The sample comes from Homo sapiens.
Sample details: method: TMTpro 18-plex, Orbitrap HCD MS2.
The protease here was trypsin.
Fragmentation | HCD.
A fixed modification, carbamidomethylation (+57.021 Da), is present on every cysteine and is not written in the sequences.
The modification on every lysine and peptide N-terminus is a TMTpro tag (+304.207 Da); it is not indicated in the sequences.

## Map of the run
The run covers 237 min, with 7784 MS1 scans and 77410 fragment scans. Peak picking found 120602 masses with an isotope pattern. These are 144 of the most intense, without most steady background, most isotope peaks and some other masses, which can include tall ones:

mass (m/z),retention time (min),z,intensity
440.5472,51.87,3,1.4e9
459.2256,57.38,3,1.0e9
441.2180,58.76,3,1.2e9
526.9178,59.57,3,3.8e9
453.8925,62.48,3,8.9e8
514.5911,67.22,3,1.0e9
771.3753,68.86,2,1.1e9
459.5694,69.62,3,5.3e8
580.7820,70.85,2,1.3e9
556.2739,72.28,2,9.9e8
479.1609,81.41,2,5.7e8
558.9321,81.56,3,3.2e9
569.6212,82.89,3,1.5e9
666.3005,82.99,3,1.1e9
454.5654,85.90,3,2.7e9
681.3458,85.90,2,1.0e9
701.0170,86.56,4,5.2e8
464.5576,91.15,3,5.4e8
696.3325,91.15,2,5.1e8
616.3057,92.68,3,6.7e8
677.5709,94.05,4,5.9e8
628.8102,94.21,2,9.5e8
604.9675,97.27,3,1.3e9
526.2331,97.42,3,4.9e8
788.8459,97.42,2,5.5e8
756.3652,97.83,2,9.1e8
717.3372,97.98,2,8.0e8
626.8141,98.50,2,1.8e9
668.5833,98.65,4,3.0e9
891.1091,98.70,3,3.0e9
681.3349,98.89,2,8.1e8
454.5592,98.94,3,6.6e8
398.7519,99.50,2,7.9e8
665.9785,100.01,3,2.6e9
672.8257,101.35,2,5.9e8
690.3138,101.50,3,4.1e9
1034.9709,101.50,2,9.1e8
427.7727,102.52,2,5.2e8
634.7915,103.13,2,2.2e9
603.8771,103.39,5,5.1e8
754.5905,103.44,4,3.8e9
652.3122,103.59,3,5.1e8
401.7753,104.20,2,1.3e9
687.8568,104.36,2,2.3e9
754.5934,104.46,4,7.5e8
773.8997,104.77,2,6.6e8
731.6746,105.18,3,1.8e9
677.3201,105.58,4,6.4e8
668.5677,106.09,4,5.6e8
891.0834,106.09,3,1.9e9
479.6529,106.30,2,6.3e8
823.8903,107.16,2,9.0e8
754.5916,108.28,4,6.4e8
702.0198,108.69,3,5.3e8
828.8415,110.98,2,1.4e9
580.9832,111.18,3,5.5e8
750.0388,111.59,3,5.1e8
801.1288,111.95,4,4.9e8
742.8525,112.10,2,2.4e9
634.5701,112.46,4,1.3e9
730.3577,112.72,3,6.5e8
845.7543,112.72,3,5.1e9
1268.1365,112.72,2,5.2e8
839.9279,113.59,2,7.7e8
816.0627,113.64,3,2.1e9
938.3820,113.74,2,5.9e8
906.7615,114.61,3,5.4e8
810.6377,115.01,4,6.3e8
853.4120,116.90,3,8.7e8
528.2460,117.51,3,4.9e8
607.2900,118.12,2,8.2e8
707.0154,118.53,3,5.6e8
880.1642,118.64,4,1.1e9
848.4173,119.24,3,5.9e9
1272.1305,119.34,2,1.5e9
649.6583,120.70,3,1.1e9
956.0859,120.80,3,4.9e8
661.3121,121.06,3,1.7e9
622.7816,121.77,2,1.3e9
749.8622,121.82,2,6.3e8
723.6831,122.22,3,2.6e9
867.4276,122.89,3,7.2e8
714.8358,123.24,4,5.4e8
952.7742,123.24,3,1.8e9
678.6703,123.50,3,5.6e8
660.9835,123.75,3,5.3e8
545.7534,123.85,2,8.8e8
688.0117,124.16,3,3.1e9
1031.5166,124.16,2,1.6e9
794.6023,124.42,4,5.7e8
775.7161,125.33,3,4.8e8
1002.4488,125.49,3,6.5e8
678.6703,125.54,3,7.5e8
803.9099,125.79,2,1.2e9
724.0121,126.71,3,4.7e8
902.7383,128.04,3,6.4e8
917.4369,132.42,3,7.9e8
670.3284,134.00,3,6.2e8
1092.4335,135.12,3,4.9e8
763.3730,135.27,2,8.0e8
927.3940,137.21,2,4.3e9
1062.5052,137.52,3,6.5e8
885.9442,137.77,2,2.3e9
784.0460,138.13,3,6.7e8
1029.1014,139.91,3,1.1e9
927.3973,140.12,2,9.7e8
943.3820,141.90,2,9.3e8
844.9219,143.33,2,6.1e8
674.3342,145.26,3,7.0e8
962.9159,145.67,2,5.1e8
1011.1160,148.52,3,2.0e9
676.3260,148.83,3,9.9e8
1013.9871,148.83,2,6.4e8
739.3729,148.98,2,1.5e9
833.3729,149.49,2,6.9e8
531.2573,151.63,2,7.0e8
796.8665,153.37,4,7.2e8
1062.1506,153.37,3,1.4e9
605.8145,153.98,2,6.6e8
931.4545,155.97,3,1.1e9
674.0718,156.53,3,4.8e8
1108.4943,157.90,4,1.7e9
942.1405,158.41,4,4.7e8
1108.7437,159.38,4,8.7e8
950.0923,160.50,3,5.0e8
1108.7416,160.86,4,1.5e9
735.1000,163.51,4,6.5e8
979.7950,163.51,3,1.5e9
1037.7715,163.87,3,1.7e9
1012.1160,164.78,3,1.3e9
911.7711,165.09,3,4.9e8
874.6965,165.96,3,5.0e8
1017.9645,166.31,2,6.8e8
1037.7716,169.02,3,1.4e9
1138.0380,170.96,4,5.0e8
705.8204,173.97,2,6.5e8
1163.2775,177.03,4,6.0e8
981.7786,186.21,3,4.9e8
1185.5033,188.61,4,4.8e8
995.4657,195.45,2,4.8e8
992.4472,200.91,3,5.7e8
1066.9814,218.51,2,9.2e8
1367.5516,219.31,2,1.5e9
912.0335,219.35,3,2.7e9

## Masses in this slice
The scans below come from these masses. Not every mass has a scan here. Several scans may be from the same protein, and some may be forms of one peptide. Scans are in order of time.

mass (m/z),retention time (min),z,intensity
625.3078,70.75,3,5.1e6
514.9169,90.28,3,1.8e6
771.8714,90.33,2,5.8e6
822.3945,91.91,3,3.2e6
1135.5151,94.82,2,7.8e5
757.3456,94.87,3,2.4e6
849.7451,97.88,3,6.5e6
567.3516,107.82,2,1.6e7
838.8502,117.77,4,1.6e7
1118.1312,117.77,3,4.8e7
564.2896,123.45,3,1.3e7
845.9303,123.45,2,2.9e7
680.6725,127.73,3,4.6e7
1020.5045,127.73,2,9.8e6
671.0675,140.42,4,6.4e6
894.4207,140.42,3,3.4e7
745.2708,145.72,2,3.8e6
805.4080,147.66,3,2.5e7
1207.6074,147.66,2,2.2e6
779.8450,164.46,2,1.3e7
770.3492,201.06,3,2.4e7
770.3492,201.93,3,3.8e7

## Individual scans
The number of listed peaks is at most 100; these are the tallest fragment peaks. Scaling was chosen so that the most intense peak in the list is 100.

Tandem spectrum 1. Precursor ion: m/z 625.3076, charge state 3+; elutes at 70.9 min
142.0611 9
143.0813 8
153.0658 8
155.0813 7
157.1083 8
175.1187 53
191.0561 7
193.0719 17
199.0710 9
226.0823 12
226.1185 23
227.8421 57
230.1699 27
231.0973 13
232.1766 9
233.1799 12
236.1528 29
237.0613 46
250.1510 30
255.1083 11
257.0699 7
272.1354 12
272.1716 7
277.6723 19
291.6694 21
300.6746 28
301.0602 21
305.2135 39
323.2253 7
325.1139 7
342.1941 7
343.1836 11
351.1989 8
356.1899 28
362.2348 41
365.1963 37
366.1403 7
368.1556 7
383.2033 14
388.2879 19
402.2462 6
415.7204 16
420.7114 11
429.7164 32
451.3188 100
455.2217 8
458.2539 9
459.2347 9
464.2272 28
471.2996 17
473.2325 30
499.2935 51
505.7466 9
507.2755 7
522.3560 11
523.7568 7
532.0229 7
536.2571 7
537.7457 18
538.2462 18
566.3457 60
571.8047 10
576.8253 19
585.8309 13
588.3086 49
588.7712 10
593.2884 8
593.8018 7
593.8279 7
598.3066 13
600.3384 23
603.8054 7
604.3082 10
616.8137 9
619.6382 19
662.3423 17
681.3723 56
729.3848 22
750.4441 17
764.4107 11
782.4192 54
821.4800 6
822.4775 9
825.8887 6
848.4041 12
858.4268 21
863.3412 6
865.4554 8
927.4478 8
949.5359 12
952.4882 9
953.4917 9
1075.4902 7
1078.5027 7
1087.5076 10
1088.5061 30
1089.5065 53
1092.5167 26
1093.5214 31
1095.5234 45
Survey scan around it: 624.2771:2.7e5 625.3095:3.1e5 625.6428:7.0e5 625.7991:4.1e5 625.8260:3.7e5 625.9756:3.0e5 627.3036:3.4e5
Hits:
1) GHTEESM(ox)TDDK: 0.99
Assignments:
451.3188: y1
566.3457: y2
681.3723: y3
782.4192: y4
499.2935: b2
362.2348: b1
305.2135: intact tag
365.1963: b4²⁺
429.7164: b5²⁺
473.2325: b6²⁺
250.1510: b2²⁺
356.1899: b4-H2O²⁺
300.6746: b3²⁺
464.2272: b6-H2O²⁺
600.3384: b3
729.3848: b4
858.4268: b5
291.6694: b3-H2O²⁺
538.2462: b7-H2O²⁺ iso1
537.7457: b7-H2O²⁺
471.2996: a2
383.2033: y4-NH3²⁺
231.0973: int. TE
420.7114: b5-H2O²⁺
764.4107: y4-H2O
953.4917: y6-CH4SO iso1
952.4882: y6-CH4SO
865.4554: y5-CH4SO
927.4478: b6-H2O
368.1556: int. HTE

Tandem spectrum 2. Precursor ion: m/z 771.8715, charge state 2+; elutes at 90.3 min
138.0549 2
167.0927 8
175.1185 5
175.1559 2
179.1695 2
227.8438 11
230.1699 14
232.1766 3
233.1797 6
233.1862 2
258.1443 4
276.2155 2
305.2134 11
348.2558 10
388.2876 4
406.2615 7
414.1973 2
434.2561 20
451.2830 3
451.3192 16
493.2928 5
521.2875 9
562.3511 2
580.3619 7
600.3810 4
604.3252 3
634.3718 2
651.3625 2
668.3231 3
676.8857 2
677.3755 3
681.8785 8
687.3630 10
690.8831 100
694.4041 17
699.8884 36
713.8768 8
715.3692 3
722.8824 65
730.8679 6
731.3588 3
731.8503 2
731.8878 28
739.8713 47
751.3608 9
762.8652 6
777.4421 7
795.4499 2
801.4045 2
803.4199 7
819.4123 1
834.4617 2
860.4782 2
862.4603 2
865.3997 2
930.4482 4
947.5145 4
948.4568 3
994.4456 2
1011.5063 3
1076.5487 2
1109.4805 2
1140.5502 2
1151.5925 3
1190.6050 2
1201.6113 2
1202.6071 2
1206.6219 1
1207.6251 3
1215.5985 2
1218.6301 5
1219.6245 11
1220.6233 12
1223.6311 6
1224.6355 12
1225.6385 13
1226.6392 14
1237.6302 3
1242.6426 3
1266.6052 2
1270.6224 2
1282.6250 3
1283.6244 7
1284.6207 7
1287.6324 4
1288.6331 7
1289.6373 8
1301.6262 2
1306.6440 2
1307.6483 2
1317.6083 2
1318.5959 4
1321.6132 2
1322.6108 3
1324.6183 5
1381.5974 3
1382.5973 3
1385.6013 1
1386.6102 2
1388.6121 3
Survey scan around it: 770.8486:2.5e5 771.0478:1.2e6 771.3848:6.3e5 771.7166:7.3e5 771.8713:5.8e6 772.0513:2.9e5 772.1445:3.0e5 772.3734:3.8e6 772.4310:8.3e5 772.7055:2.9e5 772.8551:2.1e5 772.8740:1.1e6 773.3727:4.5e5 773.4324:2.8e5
Hits:
1) ESM(ox)T(ph)NEK: 0.85
2) something unlisted: 0.15
Assignments:
722.8824: prec-H3PO4²⁺
739.8713: prec-CH4SO²⁺
434.2561: b1
694.4041: y3
451.3192: y1
305.2134: intact tag
751.3608: b4-H3PO4
521.2875: b2
580.3619: y2
777.4421: y4-H3PO4
406.2615: a1
762.8652: prec-H2O²⁺
493.2928: a2
604.3252: b3-CH4SO
1011.5063: y6-H3PO4
668.3231: b3
677.3755: y3-NH3
562.3511: y2-H2O
994.4456: b6-H3PO4
1109.4805: y6
865.3997: b5-H3PO4

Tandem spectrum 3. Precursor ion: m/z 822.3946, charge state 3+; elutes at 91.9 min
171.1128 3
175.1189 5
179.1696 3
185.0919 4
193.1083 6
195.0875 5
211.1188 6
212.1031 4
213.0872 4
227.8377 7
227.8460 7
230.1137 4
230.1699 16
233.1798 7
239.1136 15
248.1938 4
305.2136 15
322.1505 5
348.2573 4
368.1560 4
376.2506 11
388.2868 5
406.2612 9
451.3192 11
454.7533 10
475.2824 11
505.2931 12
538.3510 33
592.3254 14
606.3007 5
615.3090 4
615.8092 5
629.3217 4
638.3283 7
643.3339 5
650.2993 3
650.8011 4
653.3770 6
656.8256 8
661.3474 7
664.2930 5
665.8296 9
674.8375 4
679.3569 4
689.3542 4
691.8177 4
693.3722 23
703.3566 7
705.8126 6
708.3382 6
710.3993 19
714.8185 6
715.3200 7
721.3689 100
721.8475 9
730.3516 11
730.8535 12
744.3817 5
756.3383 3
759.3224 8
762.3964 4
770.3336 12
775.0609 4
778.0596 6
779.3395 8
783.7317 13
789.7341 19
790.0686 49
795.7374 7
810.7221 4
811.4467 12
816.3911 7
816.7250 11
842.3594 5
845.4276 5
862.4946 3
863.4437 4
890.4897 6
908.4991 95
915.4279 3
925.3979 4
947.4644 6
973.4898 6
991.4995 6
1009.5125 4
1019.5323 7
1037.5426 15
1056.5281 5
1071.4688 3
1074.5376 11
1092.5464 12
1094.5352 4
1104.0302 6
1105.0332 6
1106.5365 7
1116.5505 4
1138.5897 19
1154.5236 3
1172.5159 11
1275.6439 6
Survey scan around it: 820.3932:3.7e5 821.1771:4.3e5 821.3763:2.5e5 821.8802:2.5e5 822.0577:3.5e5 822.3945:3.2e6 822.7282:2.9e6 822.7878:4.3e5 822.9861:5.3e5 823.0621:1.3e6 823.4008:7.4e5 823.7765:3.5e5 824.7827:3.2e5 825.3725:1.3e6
Hits:
1) TS(ph)GETTQTHTEPTGDSK: 0.95
Assignments:
908.4991: y6
790.0686: prec-H3PO4³⁺ iso1
538.3510: y2
693.3722: y4-NH3
1138.5897: y8
789.7341: prec-H3PO4³⁺
710.3993: y4
239.1136: int. TH
305.2136: intact tag
1037.5426: y7
1092.5464: b8-H3PO4
730.8535: b11-H3PO4²⁺ iso1
770.3336: b11-H2O²⁺
811.4467: y5
475.2824: b2-H3PO4
730.3516: b11-H3PO4²⁺
451.3192: y1
1172.5159: b8-H2O
816.7250: prec-NH3³⁺
454.7533: y6²⁺
665.8296: b10-H3PO4²⁺
406.2612: b1
779.3395: b11²⁺
759.3224: b4
1019.5323: y7-H2O
661.3474: b4-H3PO4
715.3200: b10²⁺ iso1
638.3283: y9²⁺
816.3911: prec-H2O³⁺
991.4995: b7-H3PO4
653.3770: y3
714.8185: b10²⁺
211.1188: int. TH-CO
890.4897: y6-H2O
705.8126: b10-H2O²⁺
1275.6439: y9
842.3594: b5-H2O
664.2930: b9²⁺
615.8092: b9-H3PO4²⁺ iso1
368.1560: int. HTE
629.3217: y9-H2O²⁺
615.3090: b9-H3PO4²⁺
762.3964: b5-H3PO4
212.1031: int. TQ-H2O
863.4437: b6-H3PO4
230.1137: int. TQ
1071.4688: b7-H2O
915.4279: b15-H3PO4²⁺

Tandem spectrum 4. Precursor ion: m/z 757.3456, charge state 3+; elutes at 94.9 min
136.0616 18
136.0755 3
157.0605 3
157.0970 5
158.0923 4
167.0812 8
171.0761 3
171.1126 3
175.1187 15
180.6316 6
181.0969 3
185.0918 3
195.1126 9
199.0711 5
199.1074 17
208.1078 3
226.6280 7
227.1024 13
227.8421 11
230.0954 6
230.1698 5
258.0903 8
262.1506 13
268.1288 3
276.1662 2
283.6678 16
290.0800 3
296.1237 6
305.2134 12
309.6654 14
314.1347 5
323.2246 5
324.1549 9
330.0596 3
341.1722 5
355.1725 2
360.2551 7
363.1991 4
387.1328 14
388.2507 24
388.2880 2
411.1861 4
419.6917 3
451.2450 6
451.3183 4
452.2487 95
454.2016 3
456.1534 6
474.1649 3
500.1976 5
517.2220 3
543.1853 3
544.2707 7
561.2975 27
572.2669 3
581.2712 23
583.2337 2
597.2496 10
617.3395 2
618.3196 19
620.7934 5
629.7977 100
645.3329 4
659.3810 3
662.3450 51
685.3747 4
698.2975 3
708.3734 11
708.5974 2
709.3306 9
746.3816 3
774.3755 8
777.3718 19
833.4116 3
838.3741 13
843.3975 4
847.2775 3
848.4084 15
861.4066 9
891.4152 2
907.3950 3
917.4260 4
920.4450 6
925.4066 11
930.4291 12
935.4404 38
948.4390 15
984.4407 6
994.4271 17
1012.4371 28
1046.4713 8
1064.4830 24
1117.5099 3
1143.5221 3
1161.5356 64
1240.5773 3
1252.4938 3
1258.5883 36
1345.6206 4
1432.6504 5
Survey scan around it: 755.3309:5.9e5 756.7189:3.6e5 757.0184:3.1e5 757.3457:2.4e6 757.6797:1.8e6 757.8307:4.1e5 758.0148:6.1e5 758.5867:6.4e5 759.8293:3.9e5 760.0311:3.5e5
Hits:
1) M(ox)PCESSPPESADTPTSTR: 0.99
Assignments:
629.7977: y12²⁺
452.2487: b1
1161.5356: y11
662.3450: y6
935.4404: y9
1258.5883: y12
1012.4371: b6
561.2975: y5
1064.4830: y10
581.2712: y11²⁺
777.3718: y7
994.4271: b6-H2O
199.1074: int. TP
948.4390: b6-CH4SO
175.1187: y1
848.4084: y8
387.1328: int. PCE
227.1024: int. PE
838.3741: b4
305.2134: intact tag
925.4066: b5
597.2496: int. PPESAD
324.1549: int. PPE
709.3306: b3
861.4066: b5-CH4SO
195.1126: int. PP
774.3755: b4-CH4SO
1046.4713: y10-H2O
258.0903: int. PC
167.0812: int. SP-H2O
544.2707: y5-NH3
230.0954: int. PC-CO
984.4407: a6
296.1237: int. PES-H2O
500.1976: int. PESAD
314.1347: int. PES
620.7934: y12-H2O²⁺
157.0970: int. SP-CO
1432.6504: y14
411.1861: int. SPPE
158.0923: y1-NH3
363.1991: y3
917.4260: y9-H2O
1345.6206: y13
645.3329: b3-CH4SO
1143.5221: y11-H2O
171.1126: int. TP-CO
572.2669: y11-H2O²⁺
181.0969: int. TP-H2O
185.0918: int. SP
1240.5773: y12-H2O
474.1649: int. PCES
907.3950: b5-H2O
290.0800: int. CE
276.1662: y2

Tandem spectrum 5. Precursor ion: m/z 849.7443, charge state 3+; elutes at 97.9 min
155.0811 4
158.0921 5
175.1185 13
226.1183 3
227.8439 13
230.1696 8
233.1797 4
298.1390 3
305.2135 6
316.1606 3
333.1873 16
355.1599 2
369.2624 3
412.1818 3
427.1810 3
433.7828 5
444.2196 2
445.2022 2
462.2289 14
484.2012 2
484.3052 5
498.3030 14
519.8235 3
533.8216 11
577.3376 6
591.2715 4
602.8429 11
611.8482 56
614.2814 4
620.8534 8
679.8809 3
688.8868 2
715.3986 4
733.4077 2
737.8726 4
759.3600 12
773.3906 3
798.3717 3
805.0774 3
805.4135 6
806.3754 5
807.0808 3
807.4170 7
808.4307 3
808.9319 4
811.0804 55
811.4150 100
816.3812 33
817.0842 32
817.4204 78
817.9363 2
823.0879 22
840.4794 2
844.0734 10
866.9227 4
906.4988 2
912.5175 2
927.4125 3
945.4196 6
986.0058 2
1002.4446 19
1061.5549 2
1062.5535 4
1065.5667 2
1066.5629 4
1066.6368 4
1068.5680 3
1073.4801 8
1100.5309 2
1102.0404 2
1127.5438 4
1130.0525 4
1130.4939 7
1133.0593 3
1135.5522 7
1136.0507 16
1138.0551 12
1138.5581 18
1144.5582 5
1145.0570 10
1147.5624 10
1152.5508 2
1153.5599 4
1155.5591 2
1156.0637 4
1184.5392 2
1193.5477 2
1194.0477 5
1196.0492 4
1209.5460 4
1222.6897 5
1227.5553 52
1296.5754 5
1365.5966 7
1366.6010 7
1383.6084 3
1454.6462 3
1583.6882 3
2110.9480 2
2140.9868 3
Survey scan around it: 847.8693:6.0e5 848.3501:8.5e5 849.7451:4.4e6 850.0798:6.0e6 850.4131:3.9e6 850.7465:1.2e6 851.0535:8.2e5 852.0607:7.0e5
Hits:
1) KEEASS(ph)PGAGEGPAEEGTR: 0.99
Assignments:
817.4204: prec-H3PO4³⁺ iso1
611.8482: b6-H3PO4²⁺
1227.5553: y13
816.3812: y8
817.0842: prec-H3PO4³⁺
1002.4446: y10
333.1873: y3
498.3030: b3²⁺
462.2289: y4
175.1185: y1
759.3600: y7
533.8216: b4²⁺
844.0734: prec-NH3³⁺
1073.4801: y11
1130.4939: y12
945.4196: y9
577.3376: b5²⁺
305.2135: intact tag
1296.5754: y14-H3PO4
433.7828: b2²⁺
1222.6897: b6-H3PO4
158.0921: y1-NH3
614.2814: y13²⁺
591.2715: y5
1209.5460: y13-H2O
155.0811: int. PG
1066.6368: b4
737.8726: b8²⁺
1383.6084: y15-H3PO4
773.3906: b9²⁺
369.2624: b1²⁺
798.3717: y8-H2O
298.1390: int. PAE
427.1810: int. PAEE
226.1183: int. PGA
316.1606: y3-NH3
1583.6882: y17-H3PO4
412.1818: int. PGAGE
927.4125: y9-H2O
1454.6462: y16-H3PO4
444.2196: y4-H2O
688.8868: b8-H3PO4²⁺
484.2012: int. PAEEG
355.1599: int. EGPA
445.2022: y4-NH3

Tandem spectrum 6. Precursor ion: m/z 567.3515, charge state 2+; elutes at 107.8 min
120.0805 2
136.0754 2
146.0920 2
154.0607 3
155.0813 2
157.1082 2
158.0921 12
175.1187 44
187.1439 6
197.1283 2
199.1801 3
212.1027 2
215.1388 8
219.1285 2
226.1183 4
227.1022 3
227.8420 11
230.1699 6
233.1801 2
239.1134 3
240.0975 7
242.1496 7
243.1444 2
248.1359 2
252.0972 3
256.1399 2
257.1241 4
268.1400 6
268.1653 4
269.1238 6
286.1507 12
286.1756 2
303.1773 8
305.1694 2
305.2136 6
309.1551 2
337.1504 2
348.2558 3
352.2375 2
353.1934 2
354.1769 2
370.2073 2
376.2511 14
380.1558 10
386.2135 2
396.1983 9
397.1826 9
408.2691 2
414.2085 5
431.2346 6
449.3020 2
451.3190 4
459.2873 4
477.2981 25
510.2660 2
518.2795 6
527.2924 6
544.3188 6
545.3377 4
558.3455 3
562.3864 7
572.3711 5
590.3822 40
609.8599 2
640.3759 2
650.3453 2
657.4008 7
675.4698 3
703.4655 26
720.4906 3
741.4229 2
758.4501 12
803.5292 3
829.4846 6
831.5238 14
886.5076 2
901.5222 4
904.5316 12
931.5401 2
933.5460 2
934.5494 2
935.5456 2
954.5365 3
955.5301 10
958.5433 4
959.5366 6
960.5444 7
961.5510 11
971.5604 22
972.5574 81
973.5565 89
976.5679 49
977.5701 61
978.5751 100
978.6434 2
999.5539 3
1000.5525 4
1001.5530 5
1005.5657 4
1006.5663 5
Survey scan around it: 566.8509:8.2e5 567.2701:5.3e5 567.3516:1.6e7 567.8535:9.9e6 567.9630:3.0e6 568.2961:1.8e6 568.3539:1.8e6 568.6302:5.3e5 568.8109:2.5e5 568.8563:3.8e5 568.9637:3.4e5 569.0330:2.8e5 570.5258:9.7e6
Hits:
1) ATLLQQR: 0.99
Assignments:
175.1187: y1
590.3822: b3
703.4655: b4
477.2981: b2
376.2511: b1
831.5238: b5
758.4501: y6
286.1507: y2-NH3
158.0921: y1-NH3
303.1773: y2
562.3864: a3
657.4008: y5
431.2346: y3
305.2136: intact tag
527.2924: y4-NH3
544.3188: y4
414.2085: y3-NH3
572.3711: b3-H2O
459.2873: b2-H2O
558.3455: prec-H2O²⁺
675.4698: a4
348.2558: a1
803.5292: a5
157.1082: y1-H2O
741.4229: y6-NH3
640.3759: y5-NH3
370.2073: int. LQQ
449.3020: a2

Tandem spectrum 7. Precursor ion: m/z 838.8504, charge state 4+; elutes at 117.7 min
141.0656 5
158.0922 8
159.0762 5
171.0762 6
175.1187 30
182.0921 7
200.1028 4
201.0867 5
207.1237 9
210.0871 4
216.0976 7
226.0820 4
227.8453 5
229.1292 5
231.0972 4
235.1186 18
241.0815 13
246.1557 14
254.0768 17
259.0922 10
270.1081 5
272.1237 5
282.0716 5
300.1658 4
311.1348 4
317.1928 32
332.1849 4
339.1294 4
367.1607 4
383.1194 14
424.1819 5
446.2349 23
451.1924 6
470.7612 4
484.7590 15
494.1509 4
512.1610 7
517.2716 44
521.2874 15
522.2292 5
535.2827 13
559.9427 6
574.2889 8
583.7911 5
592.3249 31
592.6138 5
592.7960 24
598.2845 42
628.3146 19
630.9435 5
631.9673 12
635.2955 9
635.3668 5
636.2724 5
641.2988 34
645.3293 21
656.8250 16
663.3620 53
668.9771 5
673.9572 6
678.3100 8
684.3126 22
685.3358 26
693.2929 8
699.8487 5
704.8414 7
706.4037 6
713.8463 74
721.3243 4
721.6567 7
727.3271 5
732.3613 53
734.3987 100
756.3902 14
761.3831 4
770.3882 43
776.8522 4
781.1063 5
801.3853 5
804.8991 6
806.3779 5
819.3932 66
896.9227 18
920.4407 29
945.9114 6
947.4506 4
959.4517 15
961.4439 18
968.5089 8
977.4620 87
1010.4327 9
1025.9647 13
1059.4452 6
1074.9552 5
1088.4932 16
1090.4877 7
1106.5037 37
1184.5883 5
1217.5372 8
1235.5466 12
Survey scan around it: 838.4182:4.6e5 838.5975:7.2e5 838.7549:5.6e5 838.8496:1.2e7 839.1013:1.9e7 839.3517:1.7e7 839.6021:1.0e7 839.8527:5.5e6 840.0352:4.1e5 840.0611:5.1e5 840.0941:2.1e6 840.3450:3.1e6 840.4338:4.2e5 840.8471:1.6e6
Hits:
1) SEAAAPHTDAGGGLS(ph)S(ph)DEEEGTSSQAEAAR: 0.99
Assignments:
734.3987: b5
977.4620: y10
713.8463: b13²⁺
819.3932: y8
732.3613: y7
663.3620: b4
517.2716: y5
770.3882: b14²⁺
1106.5037: y11
317.1928: y3
592.3249: b3
175.1187: y1
920.4407: y9
685.3358: b12²⁺
592.7960: b9²⁺
446.2349: y4
645.3293: y6
628.3146: b10²⁺
235.1186: int. PH
656.8250: b11²⁺
1088.4932: y11-H2O
484.7590: b7²⁺
521.2874: b2
959.4517: y10-H2O
246.1557: y2
535.2827: b8²⁺
241.0815: int. EE-H2O
1235.5466: y12
259.0922: int. EE
207.1237: int. PH-CO
1010.4327: b18-H3PO4²⁺
158.0922: y1-NH3
1217.5372: y12-H2O
968.5089: b7
704.8414: b13-H2O²⁺
216.0976: int. SQ
451.1924: int. PHTD
945.9114: b17-H3PO4²⁺
706.4037: a5
804.8991: b15-H3PO4²⁺
159.0762: int. GT
1074.9552: b19-H3PO4²⁺
635.3668: a4
229.1292: y2-NH3
583.7911: b9-H2O²⁺
272.1237: int. EAA
522.2292: int. PHTDA
141.0656: int. GT-H2O
201.0867: int. EA
801.3853: y8-H2O
1184.5883: b9
231.0972: int. EE-CO
300.1658: y3-NH3
761.3831: b14-H2O²⁺
200.1028: int. QA

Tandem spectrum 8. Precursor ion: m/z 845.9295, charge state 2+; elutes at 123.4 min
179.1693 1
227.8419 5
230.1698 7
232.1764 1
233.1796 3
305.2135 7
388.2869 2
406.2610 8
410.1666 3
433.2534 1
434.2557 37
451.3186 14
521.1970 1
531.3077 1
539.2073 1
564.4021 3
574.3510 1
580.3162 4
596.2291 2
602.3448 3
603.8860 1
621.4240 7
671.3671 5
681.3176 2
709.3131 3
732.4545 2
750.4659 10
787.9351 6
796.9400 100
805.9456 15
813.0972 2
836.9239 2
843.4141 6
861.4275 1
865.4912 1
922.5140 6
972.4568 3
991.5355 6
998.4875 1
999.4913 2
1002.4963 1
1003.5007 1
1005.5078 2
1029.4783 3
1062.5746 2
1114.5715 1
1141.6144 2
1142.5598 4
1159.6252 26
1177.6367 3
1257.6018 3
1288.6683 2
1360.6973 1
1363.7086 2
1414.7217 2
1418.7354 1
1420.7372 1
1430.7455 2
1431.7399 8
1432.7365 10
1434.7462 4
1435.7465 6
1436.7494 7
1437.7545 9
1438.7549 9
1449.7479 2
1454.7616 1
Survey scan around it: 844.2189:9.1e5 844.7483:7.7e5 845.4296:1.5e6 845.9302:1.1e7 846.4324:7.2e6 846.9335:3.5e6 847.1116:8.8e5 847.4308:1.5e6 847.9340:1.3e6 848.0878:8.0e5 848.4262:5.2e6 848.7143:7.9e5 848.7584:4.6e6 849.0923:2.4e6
Hits:
1) EPAS(ph)GDEGIK: 0.99
Assignments:
796.9400: prec-H3PO4²⁺
434.2557: b1
1159.6252: y9-H3PO4
451.3186: y1
750.4659: y4
406.2610: a1
621.4240: y3
305.2135: intact tag
922.5140: y6
991.5355: y7-H3PO4
843.4141: b6-H3PO4
671.3671: b4-H3PO4
580.3162: y9-H3PO4²⁺
1142.5598: b9-H3PO4
1257.6018: y9
972.4568: b7-H3PO4
1029.4783: b8-H3PO4
602.3448: b3
564.4021: y2
732.4545: y4-H2O
836.9239: prec-H2O²⁺
1062.5746: y8-H3PO4
531.3077: b2
865.4912: y5
574.3510: a3
433.2534: y5²⁺

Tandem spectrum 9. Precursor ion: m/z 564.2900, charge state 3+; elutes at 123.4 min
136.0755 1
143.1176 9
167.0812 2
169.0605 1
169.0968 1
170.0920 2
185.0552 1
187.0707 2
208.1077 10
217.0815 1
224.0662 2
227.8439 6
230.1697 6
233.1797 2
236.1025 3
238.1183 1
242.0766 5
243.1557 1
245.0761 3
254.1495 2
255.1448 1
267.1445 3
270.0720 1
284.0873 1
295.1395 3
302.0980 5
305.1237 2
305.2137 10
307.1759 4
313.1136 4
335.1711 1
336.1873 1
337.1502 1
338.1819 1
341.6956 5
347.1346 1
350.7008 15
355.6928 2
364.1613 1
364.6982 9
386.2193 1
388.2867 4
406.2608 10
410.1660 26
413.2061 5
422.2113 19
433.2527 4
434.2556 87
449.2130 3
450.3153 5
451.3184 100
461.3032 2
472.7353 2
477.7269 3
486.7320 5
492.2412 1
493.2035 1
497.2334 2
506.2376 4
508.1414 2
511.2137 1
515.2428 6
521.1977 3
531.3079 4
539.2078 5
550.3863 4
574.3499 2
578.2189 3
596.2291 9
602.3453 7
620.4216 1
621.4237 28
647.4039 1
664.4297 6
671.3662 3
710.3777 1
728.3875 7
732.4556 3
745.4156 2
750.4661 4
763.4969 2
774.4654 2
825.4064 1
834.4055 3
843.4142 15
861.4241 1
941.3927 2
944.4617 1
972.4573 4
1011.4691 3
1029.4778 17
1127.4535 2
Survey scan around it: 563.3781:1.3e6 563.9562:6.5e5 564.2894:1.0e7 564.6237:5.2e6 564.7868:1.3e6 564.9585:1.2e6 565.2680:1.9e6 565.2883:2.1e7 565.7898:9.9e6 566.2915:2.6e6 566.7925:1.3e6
Same neutral mass as scan 8, in a different charge state and at about the same time. The peaks in common include scan 8's b1, b2, b3, y1, y3, y4 and y5²⁺.
Hits:
1) EPAS(ph)GDEGIK: 0.99
Assignments:
451.3184: y1
434.2556: b1
621.4237: y3
1029.4778: b8-H3PO4
843.4142: b6-H3PO4
305.2137: intact tag
406.2608: a1
728.3875: b5-H3PO4
602.3453: b3
302.0980: int. GDE
433.2527: y5²⁺
972.4573: b7-H3PO4
531.3079: b2
750.4661: y4
245.0761: int. DE
671.3662: b4-H3PO4
732.4556: y4-H2O
1127.4535: b8
574.3499: a3
941.3927: b6
187.0707: int. EG
508.1414: int. PAS(ph)GD
284.0873: int. GDE-H2O
169.0605: int. EG-H2O
169.0968: int. PA
217.0815: int. DE-CO

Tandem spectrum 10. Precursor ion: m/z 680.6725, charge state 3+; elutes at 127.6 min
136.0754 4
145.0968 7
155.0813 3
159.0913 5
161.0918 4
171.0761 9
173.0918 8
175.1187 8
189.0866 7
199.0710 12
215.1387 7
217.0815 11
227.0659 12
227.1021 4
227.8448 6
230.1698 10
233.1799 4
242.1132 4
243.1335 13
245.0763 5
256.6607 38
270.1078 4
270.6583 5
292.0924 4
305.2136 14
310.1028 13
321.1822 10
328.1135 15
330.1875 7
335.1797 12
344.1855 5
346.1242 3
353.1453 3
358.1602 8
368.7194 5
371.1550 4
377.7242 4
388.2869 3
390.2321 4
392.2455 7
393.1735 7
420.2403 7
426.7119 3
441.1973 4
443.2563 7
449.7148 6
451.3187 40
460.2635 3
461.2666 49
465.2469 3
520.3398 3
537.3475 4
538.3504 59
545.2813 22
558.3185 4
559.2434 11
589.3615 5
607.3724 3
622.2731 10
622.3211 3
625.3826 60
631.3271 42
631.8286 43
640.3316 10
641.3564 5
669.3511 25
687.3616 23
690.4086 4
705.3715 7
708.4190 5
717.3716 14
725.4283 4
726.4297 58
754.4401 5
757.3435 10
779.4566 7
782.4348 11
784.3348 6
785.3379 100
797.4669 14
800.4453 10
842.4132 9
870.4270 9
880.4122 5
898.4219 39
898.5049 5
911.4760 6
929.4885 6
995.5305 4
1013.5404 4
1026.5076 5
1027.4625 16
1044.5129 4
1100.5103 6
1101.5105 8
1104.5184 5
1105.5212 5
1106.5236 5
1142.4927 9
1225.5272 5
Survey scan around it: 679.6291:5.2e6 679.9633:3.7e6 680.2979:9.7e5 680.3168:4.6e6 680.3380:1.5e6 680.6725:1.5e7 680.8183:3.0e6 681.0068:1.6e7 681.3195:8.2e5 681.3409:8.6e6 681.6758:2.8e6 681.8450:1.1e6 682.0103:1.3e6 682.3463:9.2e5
Hits:
1) SS(ph)PELEDTATSSK: 0.98
Assignments:
785.3379: b4
625.3826: y3
538.3504: y2
726.4297: y4
461.2666: b2-H3PO4
451.3187: y1
898.4219: b5
687.3616: b4-H3PO4
1027.4625: b6
328.1135: int. EDT-H2O
797.4669: y5
305.2136: intact tag
243.1335: int. EL
199.0710: int. DT-H2O
227.0659: int. ED-H2O
217.0815: int. DT
559.2434: b2
800.4453: b5-H3PO4
757.3435: a4
1142.4927: b7
870.4270: a5
171.0761: int. TS-H2O
173.0918: int. TA
358.1602: int. LED
145.0968: int. TA-CO
189.0866: int. TS
779.4566: y5-H2O
215.1387: int. EL-CO
392.2455: b1
929.4885: b6-H3PO4
245.0763: int. ED
708.4190: y4-H2O
1225.5272: b8-H2O
880.4122: b5-H2O
1013.5404: y7
227.1021: int. PE
161.0918: int. TS-CO
1044.5129: b7-H3PO4
390.2321: y5-H2O²⁺
558.3185: b3-H3PO4
995.5305: y7-H2O
607.3724: y3-H2O
346.1242: int. EDT
520.3398: y2-H2O
155.0813: int. TA-H2O

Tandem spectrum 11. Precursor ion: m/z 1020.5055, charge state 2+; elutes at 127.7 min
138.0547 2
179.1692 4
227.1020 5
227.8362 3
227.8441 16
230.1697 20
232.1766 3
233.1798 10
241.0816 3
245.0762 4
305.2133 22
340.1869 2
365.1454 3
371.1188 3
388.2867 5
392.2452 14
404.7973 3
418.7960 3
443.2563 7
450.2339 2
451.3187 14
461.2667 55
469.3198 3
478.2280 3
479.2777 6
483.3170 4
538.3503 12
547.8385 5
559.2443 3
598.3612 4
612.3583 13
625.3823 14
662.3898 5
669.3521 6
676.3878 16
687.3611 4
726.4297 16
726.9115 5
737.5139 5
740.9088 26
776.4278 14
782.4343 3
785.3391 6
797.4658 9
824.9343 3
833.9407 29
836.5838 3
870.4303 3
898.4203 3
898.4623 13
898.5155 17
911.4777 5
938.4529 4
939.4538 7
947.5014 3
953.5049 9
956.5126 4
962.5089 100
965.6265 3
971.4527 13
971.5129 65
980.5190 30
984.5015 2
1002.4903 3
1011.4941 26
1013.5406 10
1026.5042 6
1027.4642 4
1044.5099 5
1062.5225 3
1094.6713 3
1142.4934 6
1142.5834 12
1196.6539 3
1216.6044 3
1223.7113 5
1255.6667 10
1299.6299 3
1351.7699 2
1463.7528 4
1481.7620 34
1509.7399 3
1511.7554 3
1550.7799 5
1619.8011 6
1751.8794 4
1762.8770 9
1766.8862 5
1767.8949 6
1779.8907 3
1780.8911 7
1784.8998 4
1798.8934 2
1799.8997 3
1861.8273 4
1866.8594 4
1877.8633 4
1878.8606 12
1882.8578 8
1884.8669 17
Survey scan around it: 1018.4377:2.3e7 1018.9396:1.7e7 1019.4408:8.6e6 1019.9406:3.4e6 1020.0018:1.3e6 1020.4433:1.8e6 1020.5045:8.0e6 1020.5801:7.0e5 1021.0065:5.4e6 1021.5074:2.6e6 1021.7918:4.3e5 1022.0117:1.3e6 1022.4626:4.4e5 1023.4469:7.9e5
Same neutral mass as scan 10, in a different charge state and at about the same time. The peaks in common include that scan's b6, b7, y1, y2, y3, y4, y5 and y7.
Hits:
1) SS(ph)PELEDTATSSK: 0.99
Assignments:
971.5129: prec-H3PO4²⁺
461.2667: b2-H3PO4
1481.7620: y11
1011.4941: prec-H2O²⁺
305.2133: intact tag
898.5155: y6
726.4297: y4
451.3187: y1
392.2452: b1
625.3823: y3
538.3503: y2
1142.5834: y8
1013.5406: y7
1255.6667: y9
797.4658: y5
1142.4934: b7
785.3391: b4
1044.5099: b7-H3PO4
1550.7799: y12-H3PO4
687.3611: b4-H3PO4
1463.7528: y11-H2O
1027.4642: b6
559.2443: b2
898.4203: b5
1216.6044: b9-H3PO4
870.4303: a5
340.1869: int. PEL

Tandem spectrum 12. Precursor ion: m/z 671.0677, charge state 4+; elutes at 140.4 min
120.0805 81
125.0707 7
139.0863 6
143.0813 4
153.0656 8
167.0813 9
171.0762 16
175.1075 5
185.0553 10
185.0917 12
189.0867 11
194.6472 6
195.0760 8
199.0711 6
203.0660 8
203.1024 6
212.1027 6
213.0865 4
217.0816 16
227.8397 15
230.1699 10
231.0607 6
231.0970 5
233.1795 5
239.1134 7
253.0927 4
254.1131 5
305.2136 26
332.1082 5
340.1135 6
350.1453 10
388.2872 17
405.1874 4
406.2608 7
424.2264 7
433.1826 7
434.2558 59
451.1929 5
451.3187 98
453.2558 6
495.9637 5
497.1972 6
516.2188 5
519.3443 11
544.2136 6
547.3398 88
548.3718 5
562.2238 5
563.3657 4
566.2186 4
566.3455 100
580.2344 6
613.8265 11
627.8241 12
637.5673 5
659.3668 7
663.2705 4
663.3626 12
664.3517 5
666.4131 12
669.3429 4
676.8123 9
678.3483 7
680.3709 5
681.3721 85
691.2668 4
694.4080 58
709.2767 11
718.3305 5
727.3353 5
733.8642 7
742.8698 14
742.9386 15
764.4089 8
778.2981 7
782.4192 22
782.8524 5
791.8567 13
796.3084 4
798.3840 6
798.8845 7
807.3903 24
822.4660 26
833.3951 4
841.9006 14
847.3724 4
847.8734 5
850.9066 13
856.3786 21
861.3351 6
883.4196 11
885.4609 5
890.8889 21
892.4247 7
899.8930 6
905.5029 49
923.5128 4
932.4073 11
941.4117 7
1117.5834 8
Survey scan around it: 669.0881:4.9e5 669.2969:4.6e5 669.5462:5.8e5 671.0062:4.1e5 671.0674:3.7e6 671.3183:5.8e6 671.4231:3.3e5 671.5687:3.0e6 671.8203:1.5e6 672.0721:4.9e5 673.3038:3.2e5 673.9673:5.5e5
Hits:
1) ELFQT(ph)PDHTEESTTDDK: 0.98
Assignments:
566.3455: y2
451.3187: y1
547.3398: b2
681.3721: y3
120.0805: immonium F
434.2558: b1
694.4080: b3
905.5029: b5-H3PO4
822.4660: b4
305.2136: intact tag
807.3903: b11-H3PO4²⁺
782.4192: y4
890.8889: b12-H2O²⁺
856.3786: b11²⁺
171.0762: int. ST-H2O
217.0816: int. ES
742.8698: b10-H3PO4²⁺
791.8567: b10²⁺
850.9066: b12-H3PO4²⁺
627.8241: b8-H3PO4²⁺
663.3626: y3-H2O
185.0917: int. PD-CO
666.4131: a3
709.2767: int. PDHTEE
189.0867: int. ST
519.3443: a2
350.1453: int. PDH
676.8123: b8²⁺
203.0660: int. DD-CO
764.4089: y4-H2O
1117.5834: b7-H3PO4
678.3483: b9-H3PO4²⁺
941.4117: b13-H2O²⁺
406.2608: a1
239.1134: int. HT
199.0711: int. ES-H2O
899.8930: b12²⁺
580.2344: int. PDHTE
497.1972: int. HTEE
231.0607: int. DD
203.1024: int. TT
718.3305: b9-H2O²⁺
332.1082: int. TDD
231.0970: int. TE
451.1929: int. PDHT
727.3353: b9²⁺
847.8734: b11-H2O²⁺ iso1
782.8524: b10-H2O²⁺
664.3517: y3-NH3
175.1075: int. TT-CO
847.3724: b11-H2O²⁺
253.0927: int. DH
213.0865: int. PD

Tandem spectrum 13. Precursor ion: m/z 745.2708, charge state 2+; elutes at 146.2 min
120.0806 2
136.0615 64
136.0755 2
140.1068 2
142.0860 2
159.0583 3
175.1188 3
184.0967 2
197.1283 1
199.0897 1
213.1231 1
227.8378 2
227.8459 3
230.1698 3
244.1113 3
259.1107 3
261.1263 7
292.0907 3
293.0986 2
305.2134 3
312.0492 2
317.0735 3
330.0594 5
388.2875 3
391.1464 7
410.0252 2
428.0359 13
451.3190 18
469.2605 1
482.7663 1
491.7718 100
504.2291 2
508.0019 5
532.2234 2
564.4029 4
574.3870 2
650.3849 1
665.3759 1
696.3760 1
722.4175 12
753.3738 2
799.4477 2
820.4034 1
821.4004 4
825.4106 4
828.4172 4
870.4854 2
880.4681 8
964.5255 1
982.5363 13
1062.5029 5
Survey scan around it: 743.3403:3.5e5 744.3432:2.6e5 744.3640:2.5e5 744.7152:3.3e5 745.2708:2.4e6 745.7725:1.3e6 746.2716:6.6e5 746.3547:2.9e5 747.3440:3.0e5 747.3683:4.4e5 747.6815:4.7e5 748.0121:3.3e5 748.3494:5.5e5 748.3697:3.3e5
Hits: unknown

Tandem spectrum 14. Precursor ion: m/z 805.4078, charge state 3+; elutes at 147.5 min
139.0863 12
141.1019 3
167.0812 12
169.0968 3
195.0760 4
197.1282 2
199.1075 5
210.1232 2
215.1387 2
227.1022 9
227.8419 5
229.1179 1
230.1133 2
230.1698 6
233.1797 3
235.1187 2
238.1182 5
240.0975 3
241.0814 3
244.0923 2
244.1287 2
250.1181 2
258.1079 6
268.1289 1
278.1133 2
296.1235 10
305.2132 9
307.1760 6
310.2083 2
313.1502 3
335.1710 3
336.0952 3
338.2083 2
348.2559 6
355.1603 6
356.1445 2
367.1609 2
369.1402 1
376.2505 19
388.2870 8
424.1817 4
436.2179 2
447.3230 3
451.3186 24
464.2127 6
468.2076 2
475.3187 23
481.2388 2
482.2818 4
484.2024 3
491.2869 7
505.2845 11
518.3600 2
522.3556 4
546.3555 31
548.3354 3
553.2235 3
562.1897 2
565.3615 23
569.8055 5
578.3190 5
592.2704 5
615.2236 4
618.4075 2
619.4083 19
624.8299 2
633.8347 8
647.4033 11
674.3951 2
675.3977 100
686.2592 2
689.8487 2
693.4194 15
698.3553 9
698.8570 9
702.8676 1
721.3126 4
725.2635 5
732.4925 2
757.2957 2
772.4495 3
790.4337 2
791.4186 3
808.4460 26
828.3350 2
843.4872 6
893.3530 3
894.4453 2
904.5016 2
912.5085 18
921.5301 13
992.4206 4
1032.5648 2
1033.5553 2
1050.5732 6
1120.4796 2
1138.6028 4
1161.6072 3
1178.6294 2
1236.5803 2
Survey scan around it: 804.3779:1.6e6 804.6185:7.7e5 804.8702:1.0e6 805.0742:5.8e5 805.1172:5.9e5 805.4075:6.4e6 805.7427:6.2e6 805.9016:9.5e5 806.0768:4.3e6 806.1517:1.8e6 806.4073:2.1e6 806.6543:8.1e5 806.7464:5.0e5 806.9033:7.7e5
Hits:
1) AVAEPAS(ph)PEQELDQNK: 0.99
Assignments:
675.3977: b4
546.3555: b3
808.4460: y4
451.3186: y1
475.3187: b2
565.3615: y2
376.2505: b1
912.5085: b7-H3PO4
693.4194: y3
921.5301: y5
647.4033: a4
305.2132: intact tag
227.1022: int. EP
1050.5732: y6
355.1603: int. PEQ
258.1079: int. EQ
843.4872: b6
348.2559: a1
199.1075: int. EP-CO
1138.6028: b9-H3PO4
791.4186: y4-NH3
240.0975: int. EQ-H2O
772.4495: b5
484.2024: int. PEQE
447.3230: a2
169.0968: int. PA
1161.6072: y7-NH3
548.3354: y2-NH3
141.1019: int. PA-CO
336.0952: int. PAS(ph)
1178.6294: y7
518.3600: a3
244.0923: int. DQ
230.1133: int. EQ-CO
904.5016: y5-NH3
1033.5553: y6-NH3
1032.5648: y6-H2O
1236.5803: b9
562.1897: int. PAS(ph)PE
790.4337: y4-H2O
702.8676: y9²⁺
229.1179: int. LD

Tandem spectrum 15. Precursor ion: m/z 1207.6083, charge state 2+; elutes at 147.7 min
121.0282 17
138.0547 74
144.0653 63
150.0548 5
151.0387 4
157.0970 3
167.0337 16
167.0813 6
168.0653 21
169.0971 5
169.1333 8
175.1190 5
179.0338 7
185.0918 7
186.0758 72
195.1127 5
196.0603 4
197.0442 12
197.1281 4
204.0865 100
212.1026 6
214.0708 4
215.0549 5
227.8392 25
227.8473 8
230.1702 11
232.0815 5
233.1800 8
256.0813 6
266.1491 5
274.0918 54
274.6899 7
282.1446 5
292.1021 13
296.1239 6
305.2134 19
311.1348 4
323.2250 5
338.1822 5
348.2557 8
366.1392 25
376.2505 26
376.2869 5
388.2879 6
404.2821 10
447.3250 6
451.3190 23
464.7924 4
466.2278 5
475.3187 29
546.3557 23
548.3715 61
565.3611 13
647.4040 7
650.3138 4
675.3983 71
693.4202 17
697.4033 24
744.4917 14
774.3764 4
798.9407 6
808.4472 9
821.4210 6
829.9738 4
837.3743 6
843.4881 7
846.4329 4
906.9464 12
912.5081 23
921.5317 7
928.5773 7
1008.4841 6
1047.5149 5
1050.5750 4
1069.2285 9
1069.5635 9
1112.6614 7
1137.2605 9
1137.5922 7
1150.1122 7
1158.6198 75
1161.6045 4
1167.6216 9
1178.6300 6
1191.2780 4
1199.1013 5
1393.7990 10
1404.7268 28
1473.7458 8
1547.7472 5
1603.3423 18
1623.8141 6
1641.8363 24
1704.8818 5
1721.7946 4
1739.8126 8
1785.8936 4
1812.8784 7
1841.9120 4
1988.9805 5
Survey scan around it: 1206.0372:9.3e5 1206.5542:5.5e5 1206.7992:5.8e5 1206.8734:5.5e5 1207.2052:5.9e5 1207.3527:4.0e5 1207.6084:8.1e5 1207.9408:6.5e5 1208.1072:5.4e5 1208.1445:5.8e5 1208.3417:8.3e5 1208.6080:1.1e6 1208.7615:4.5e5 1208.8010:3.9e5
The same neutral mass as scan 14, at another charge and at about the same time. Shared peaks include that scan's b6, y1, y2, y3, y4, y5, y6 and y7.
Hits:
1) AVAEPAS(ph)PEQELDQNK: 0.99
Assignments:
1158.6198: prec-H3PO4²⁺
675.3983: b4
475.3187: b2
1404.7268: y9
376.2505: b1
1641.8363: y12-H3PO4
451.3190: y1
912.5081: b7-H3PO4
546.3557: b3
305.2134: intact tag
693.4202: y3
565.3611: y2
808.4472: y4
1473.7458: y10-H3PO4
348.2557: a1
1739.8126: y12
843.4881: b6
647.4040: a4
921.5317: y5
821.4210: y12-H3PO4²⁺
1178.6300: y7
1623.8141: b13-H3PO4
447.3250: a2
1199.1013: prec-NH3²⁺
1161.6045: y7-NH3
1050.5750: y6
1721.7946: b13
1841.9120: y14-H3PO4

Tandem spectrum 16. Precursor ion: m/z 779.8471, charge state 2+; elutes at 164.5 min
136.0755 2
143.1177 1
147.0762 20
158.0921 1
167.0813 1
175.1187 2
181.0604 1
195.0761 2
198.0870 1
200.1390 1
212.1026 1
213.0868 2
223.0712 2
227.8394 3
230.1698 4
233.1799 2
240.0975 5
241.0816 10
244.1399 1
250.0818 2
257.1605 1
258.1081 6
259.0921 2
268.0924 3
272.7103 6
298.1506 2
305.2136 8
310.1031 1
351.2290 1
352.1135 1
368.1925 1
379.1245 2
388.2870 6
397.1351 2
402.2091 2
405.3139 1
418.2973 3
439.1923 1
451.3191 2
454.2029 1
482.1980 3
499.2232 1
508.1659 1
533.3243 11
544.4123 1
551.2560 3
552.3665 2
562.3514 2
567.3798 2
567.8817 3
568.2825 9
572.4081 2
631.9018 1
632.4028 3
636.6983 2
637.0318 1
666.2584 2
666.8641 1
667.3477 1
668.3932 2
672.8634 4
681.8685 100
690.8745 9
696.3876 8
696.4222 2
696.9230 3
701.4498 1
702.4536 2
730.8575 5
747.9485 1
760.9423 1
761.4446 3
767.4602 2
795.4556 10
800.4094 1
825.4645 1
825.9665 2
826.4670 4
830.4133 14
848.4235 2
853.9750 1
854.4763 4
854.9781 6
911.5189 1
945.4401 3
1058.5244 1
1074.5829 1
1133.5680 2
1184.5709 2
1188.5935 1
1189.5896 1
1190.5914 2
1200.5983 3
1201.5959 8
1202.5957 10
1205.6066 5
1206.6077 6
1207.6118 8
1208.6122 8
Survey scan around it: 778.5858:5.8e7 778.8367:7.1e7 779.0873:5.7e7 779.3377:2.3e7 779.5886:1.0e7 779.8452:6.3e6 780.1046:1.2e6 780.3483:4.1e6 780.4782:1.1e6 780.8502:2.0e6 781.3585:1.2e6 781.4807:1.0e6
Hits:
1) LDYVPS(ph)S(ph)ASR: 0.60
2) LDYVPS(ph)SAS(ph)R: 0.30
Assignments (best match):
533.3243: b2
795.4556: b4
696.3876: b3
305.2136: intact tag
730.8575: prec-H3PO4²⁺
418.2973: b1
402.2091: y4-H3PO4
767.4602: a4
175.1187: y1
666.2584: y6-H3PO4
668.3932: a3
136.0755: immonium Y
158.0921: y1-NH3
244.1399: y2-H2O

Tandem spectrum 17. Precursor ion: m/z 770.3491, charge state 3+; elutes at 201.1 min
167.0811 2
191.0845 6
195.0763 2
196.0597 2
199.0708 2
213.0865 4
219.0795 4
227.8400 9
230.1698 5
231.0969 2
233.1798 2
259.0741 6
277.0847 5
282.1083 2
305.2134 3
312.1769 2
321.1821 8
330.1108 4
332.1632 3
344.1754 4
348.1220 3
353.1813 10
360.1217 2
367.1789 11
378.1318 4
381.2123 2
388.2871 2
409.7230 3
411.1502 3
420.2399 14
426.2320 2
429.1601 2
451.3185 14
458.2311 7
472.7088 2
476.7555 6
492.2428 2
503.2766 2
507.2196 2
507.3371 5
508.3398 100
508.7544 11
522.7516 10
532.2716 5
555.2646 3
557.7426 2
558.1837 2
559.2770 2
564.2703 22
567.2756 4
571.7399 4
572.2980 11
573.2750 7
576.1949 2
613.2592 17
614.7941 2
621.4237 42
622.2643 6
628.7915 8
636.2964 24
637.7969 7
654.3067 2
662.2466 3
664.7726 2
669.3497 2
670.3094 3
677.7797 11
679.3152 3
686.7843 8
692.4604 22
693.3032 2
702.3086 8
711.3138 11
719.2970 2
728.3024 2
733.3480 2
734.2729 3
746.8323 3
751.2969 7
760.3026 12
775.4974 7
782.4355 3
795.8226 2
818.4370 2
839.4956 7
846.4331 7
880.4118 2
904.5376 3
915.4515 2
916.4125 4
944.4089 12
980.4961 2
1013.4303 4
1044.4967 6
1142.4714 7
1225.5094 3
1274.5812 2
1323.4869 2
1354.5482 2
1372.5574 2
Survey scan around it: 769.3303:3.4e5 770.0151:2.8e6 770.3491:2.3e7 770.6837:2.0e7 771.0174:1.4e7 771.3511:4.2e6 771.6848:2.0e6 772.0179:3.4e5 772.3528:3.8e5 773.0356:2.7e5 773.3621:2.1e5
Hits: no confident match

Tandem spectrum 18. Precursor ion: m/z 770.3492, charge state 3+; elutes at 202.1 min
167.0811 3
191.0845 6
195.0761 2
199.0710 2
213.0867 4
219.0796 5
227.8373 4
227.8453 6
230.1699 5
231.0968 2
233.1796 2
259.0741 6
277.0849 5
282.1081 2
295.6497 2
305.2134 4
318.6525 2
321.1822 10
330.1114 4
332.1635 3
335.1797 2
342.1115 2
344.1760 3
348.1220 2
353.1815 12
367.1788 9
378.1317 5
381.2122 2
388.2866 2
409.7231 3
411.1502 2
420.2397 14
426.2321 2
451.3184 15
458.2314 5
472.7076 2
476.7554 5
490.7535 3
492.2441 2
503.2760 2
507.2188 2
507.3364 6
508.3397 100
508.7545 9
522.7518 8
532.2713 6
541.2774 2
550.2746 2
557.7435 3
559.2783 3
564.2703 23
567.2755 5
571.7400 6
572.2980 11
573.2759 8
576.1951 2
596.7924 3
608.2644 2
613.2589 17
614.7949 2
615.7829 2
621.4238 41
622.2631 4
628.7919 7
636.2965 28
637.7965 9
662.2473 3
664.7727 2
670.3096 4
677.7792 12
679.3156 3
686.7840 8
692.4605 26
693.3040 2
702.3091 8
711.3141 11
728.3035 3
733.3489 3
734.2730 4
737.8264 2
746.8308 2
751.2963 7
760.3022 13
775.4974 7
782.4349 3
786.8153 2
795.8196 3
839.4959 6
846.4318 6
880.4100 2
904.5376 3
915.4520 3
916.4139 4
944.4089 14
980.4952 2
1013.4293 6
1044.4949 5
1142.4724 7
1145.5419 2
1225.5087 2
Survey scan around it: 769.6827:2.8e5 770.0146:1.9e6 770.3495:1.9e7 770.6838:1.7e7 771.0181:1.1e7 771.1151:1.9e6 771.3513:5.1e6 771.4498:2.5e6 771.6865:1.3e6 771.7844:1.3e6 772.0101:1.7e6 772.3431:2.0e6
Hits: none found

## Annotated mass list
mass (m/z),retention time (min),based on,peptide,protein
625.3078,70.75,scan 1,GHTEESM(ox)TDDK,MKI67
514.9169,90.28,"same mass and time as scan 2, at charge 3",ESM(ox)T(ph)NEK,MKI67
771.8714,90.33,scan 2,ESM(ox)T(ph)NEK,MKI67
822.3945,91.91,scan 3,TS(ph)GETTQTHTEPTGDSK,MKI67
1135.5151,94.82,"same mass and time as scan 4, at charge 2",M(ox)PCESSPPESADTPTSTR,MKI67
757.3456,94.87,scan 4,M(ox)PCESSPPESADTPTSTR,MKI67
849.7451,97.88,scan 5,KEEASS(ph)PGAGEGPAEEGTR,FAM83H
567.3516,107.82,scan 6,ATLLQQR,MKI67
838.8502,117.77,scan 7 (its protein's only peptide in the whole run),SEAAAPHTDAGGGLS(ph)S(ph)DEEEGTSSQAEAAR,XPC (rests on one peptide)
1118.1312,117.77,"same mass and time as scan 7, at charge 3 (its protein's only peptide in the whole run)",SEAAAPHTDAGGGLS(ph)S(ph)DEEEGTSSQAEAAR,XPC (rests on one peptide)
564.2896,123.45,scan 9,EPAS(ph)GDEGIK,MKI67
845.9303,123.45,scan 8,EPAS(ph)GDEGIK,MKI67
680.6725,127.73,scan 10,SS(ph)PELEDTATSSK,MKI67
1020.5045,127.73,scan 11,SS(ph)PELEDTATSSK,MKI67
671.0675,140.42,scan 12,ELFQT(ph)PDHTEESTTDDK,MKI67
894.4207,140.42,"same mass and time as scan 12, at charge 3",ELFQT(ph)PDHTEESTTDDK,MKI67
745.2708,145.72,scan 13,unassigned,-
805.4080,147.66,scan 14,AVAEPAS(ph)PEQELDQNK,MKI67
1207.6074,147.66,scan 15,AVAEPAS(ph)PEQELDQNK,MKI67
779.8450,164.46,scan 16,LDYVPS(ph)S(ph)ASR (site uncertain),FAM83H
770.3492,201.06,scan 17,unassigned,-
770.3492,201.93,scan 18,unassigned,-

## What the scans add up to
- Scans 1, 2, 3, 4, 6, 8, 9, 10, 11, 12, 14 and 15: 9 peptides of Proliferation marker protein Ki-67 (MKI67, P46013). These scans cover residues 302-317, 911-917, 1371-1388, 1725-1731, 1965-1975, 2081-2097, 2504-2520, 2635-2644 and 2827-2839 of its 3256 residues.
- Scans 5 and 16: 2 peptides of Protein FAM83H (FAM83H, Q6ZRV2). These scans cover residues 508-517 and 1142-1160 of its 1179 residues.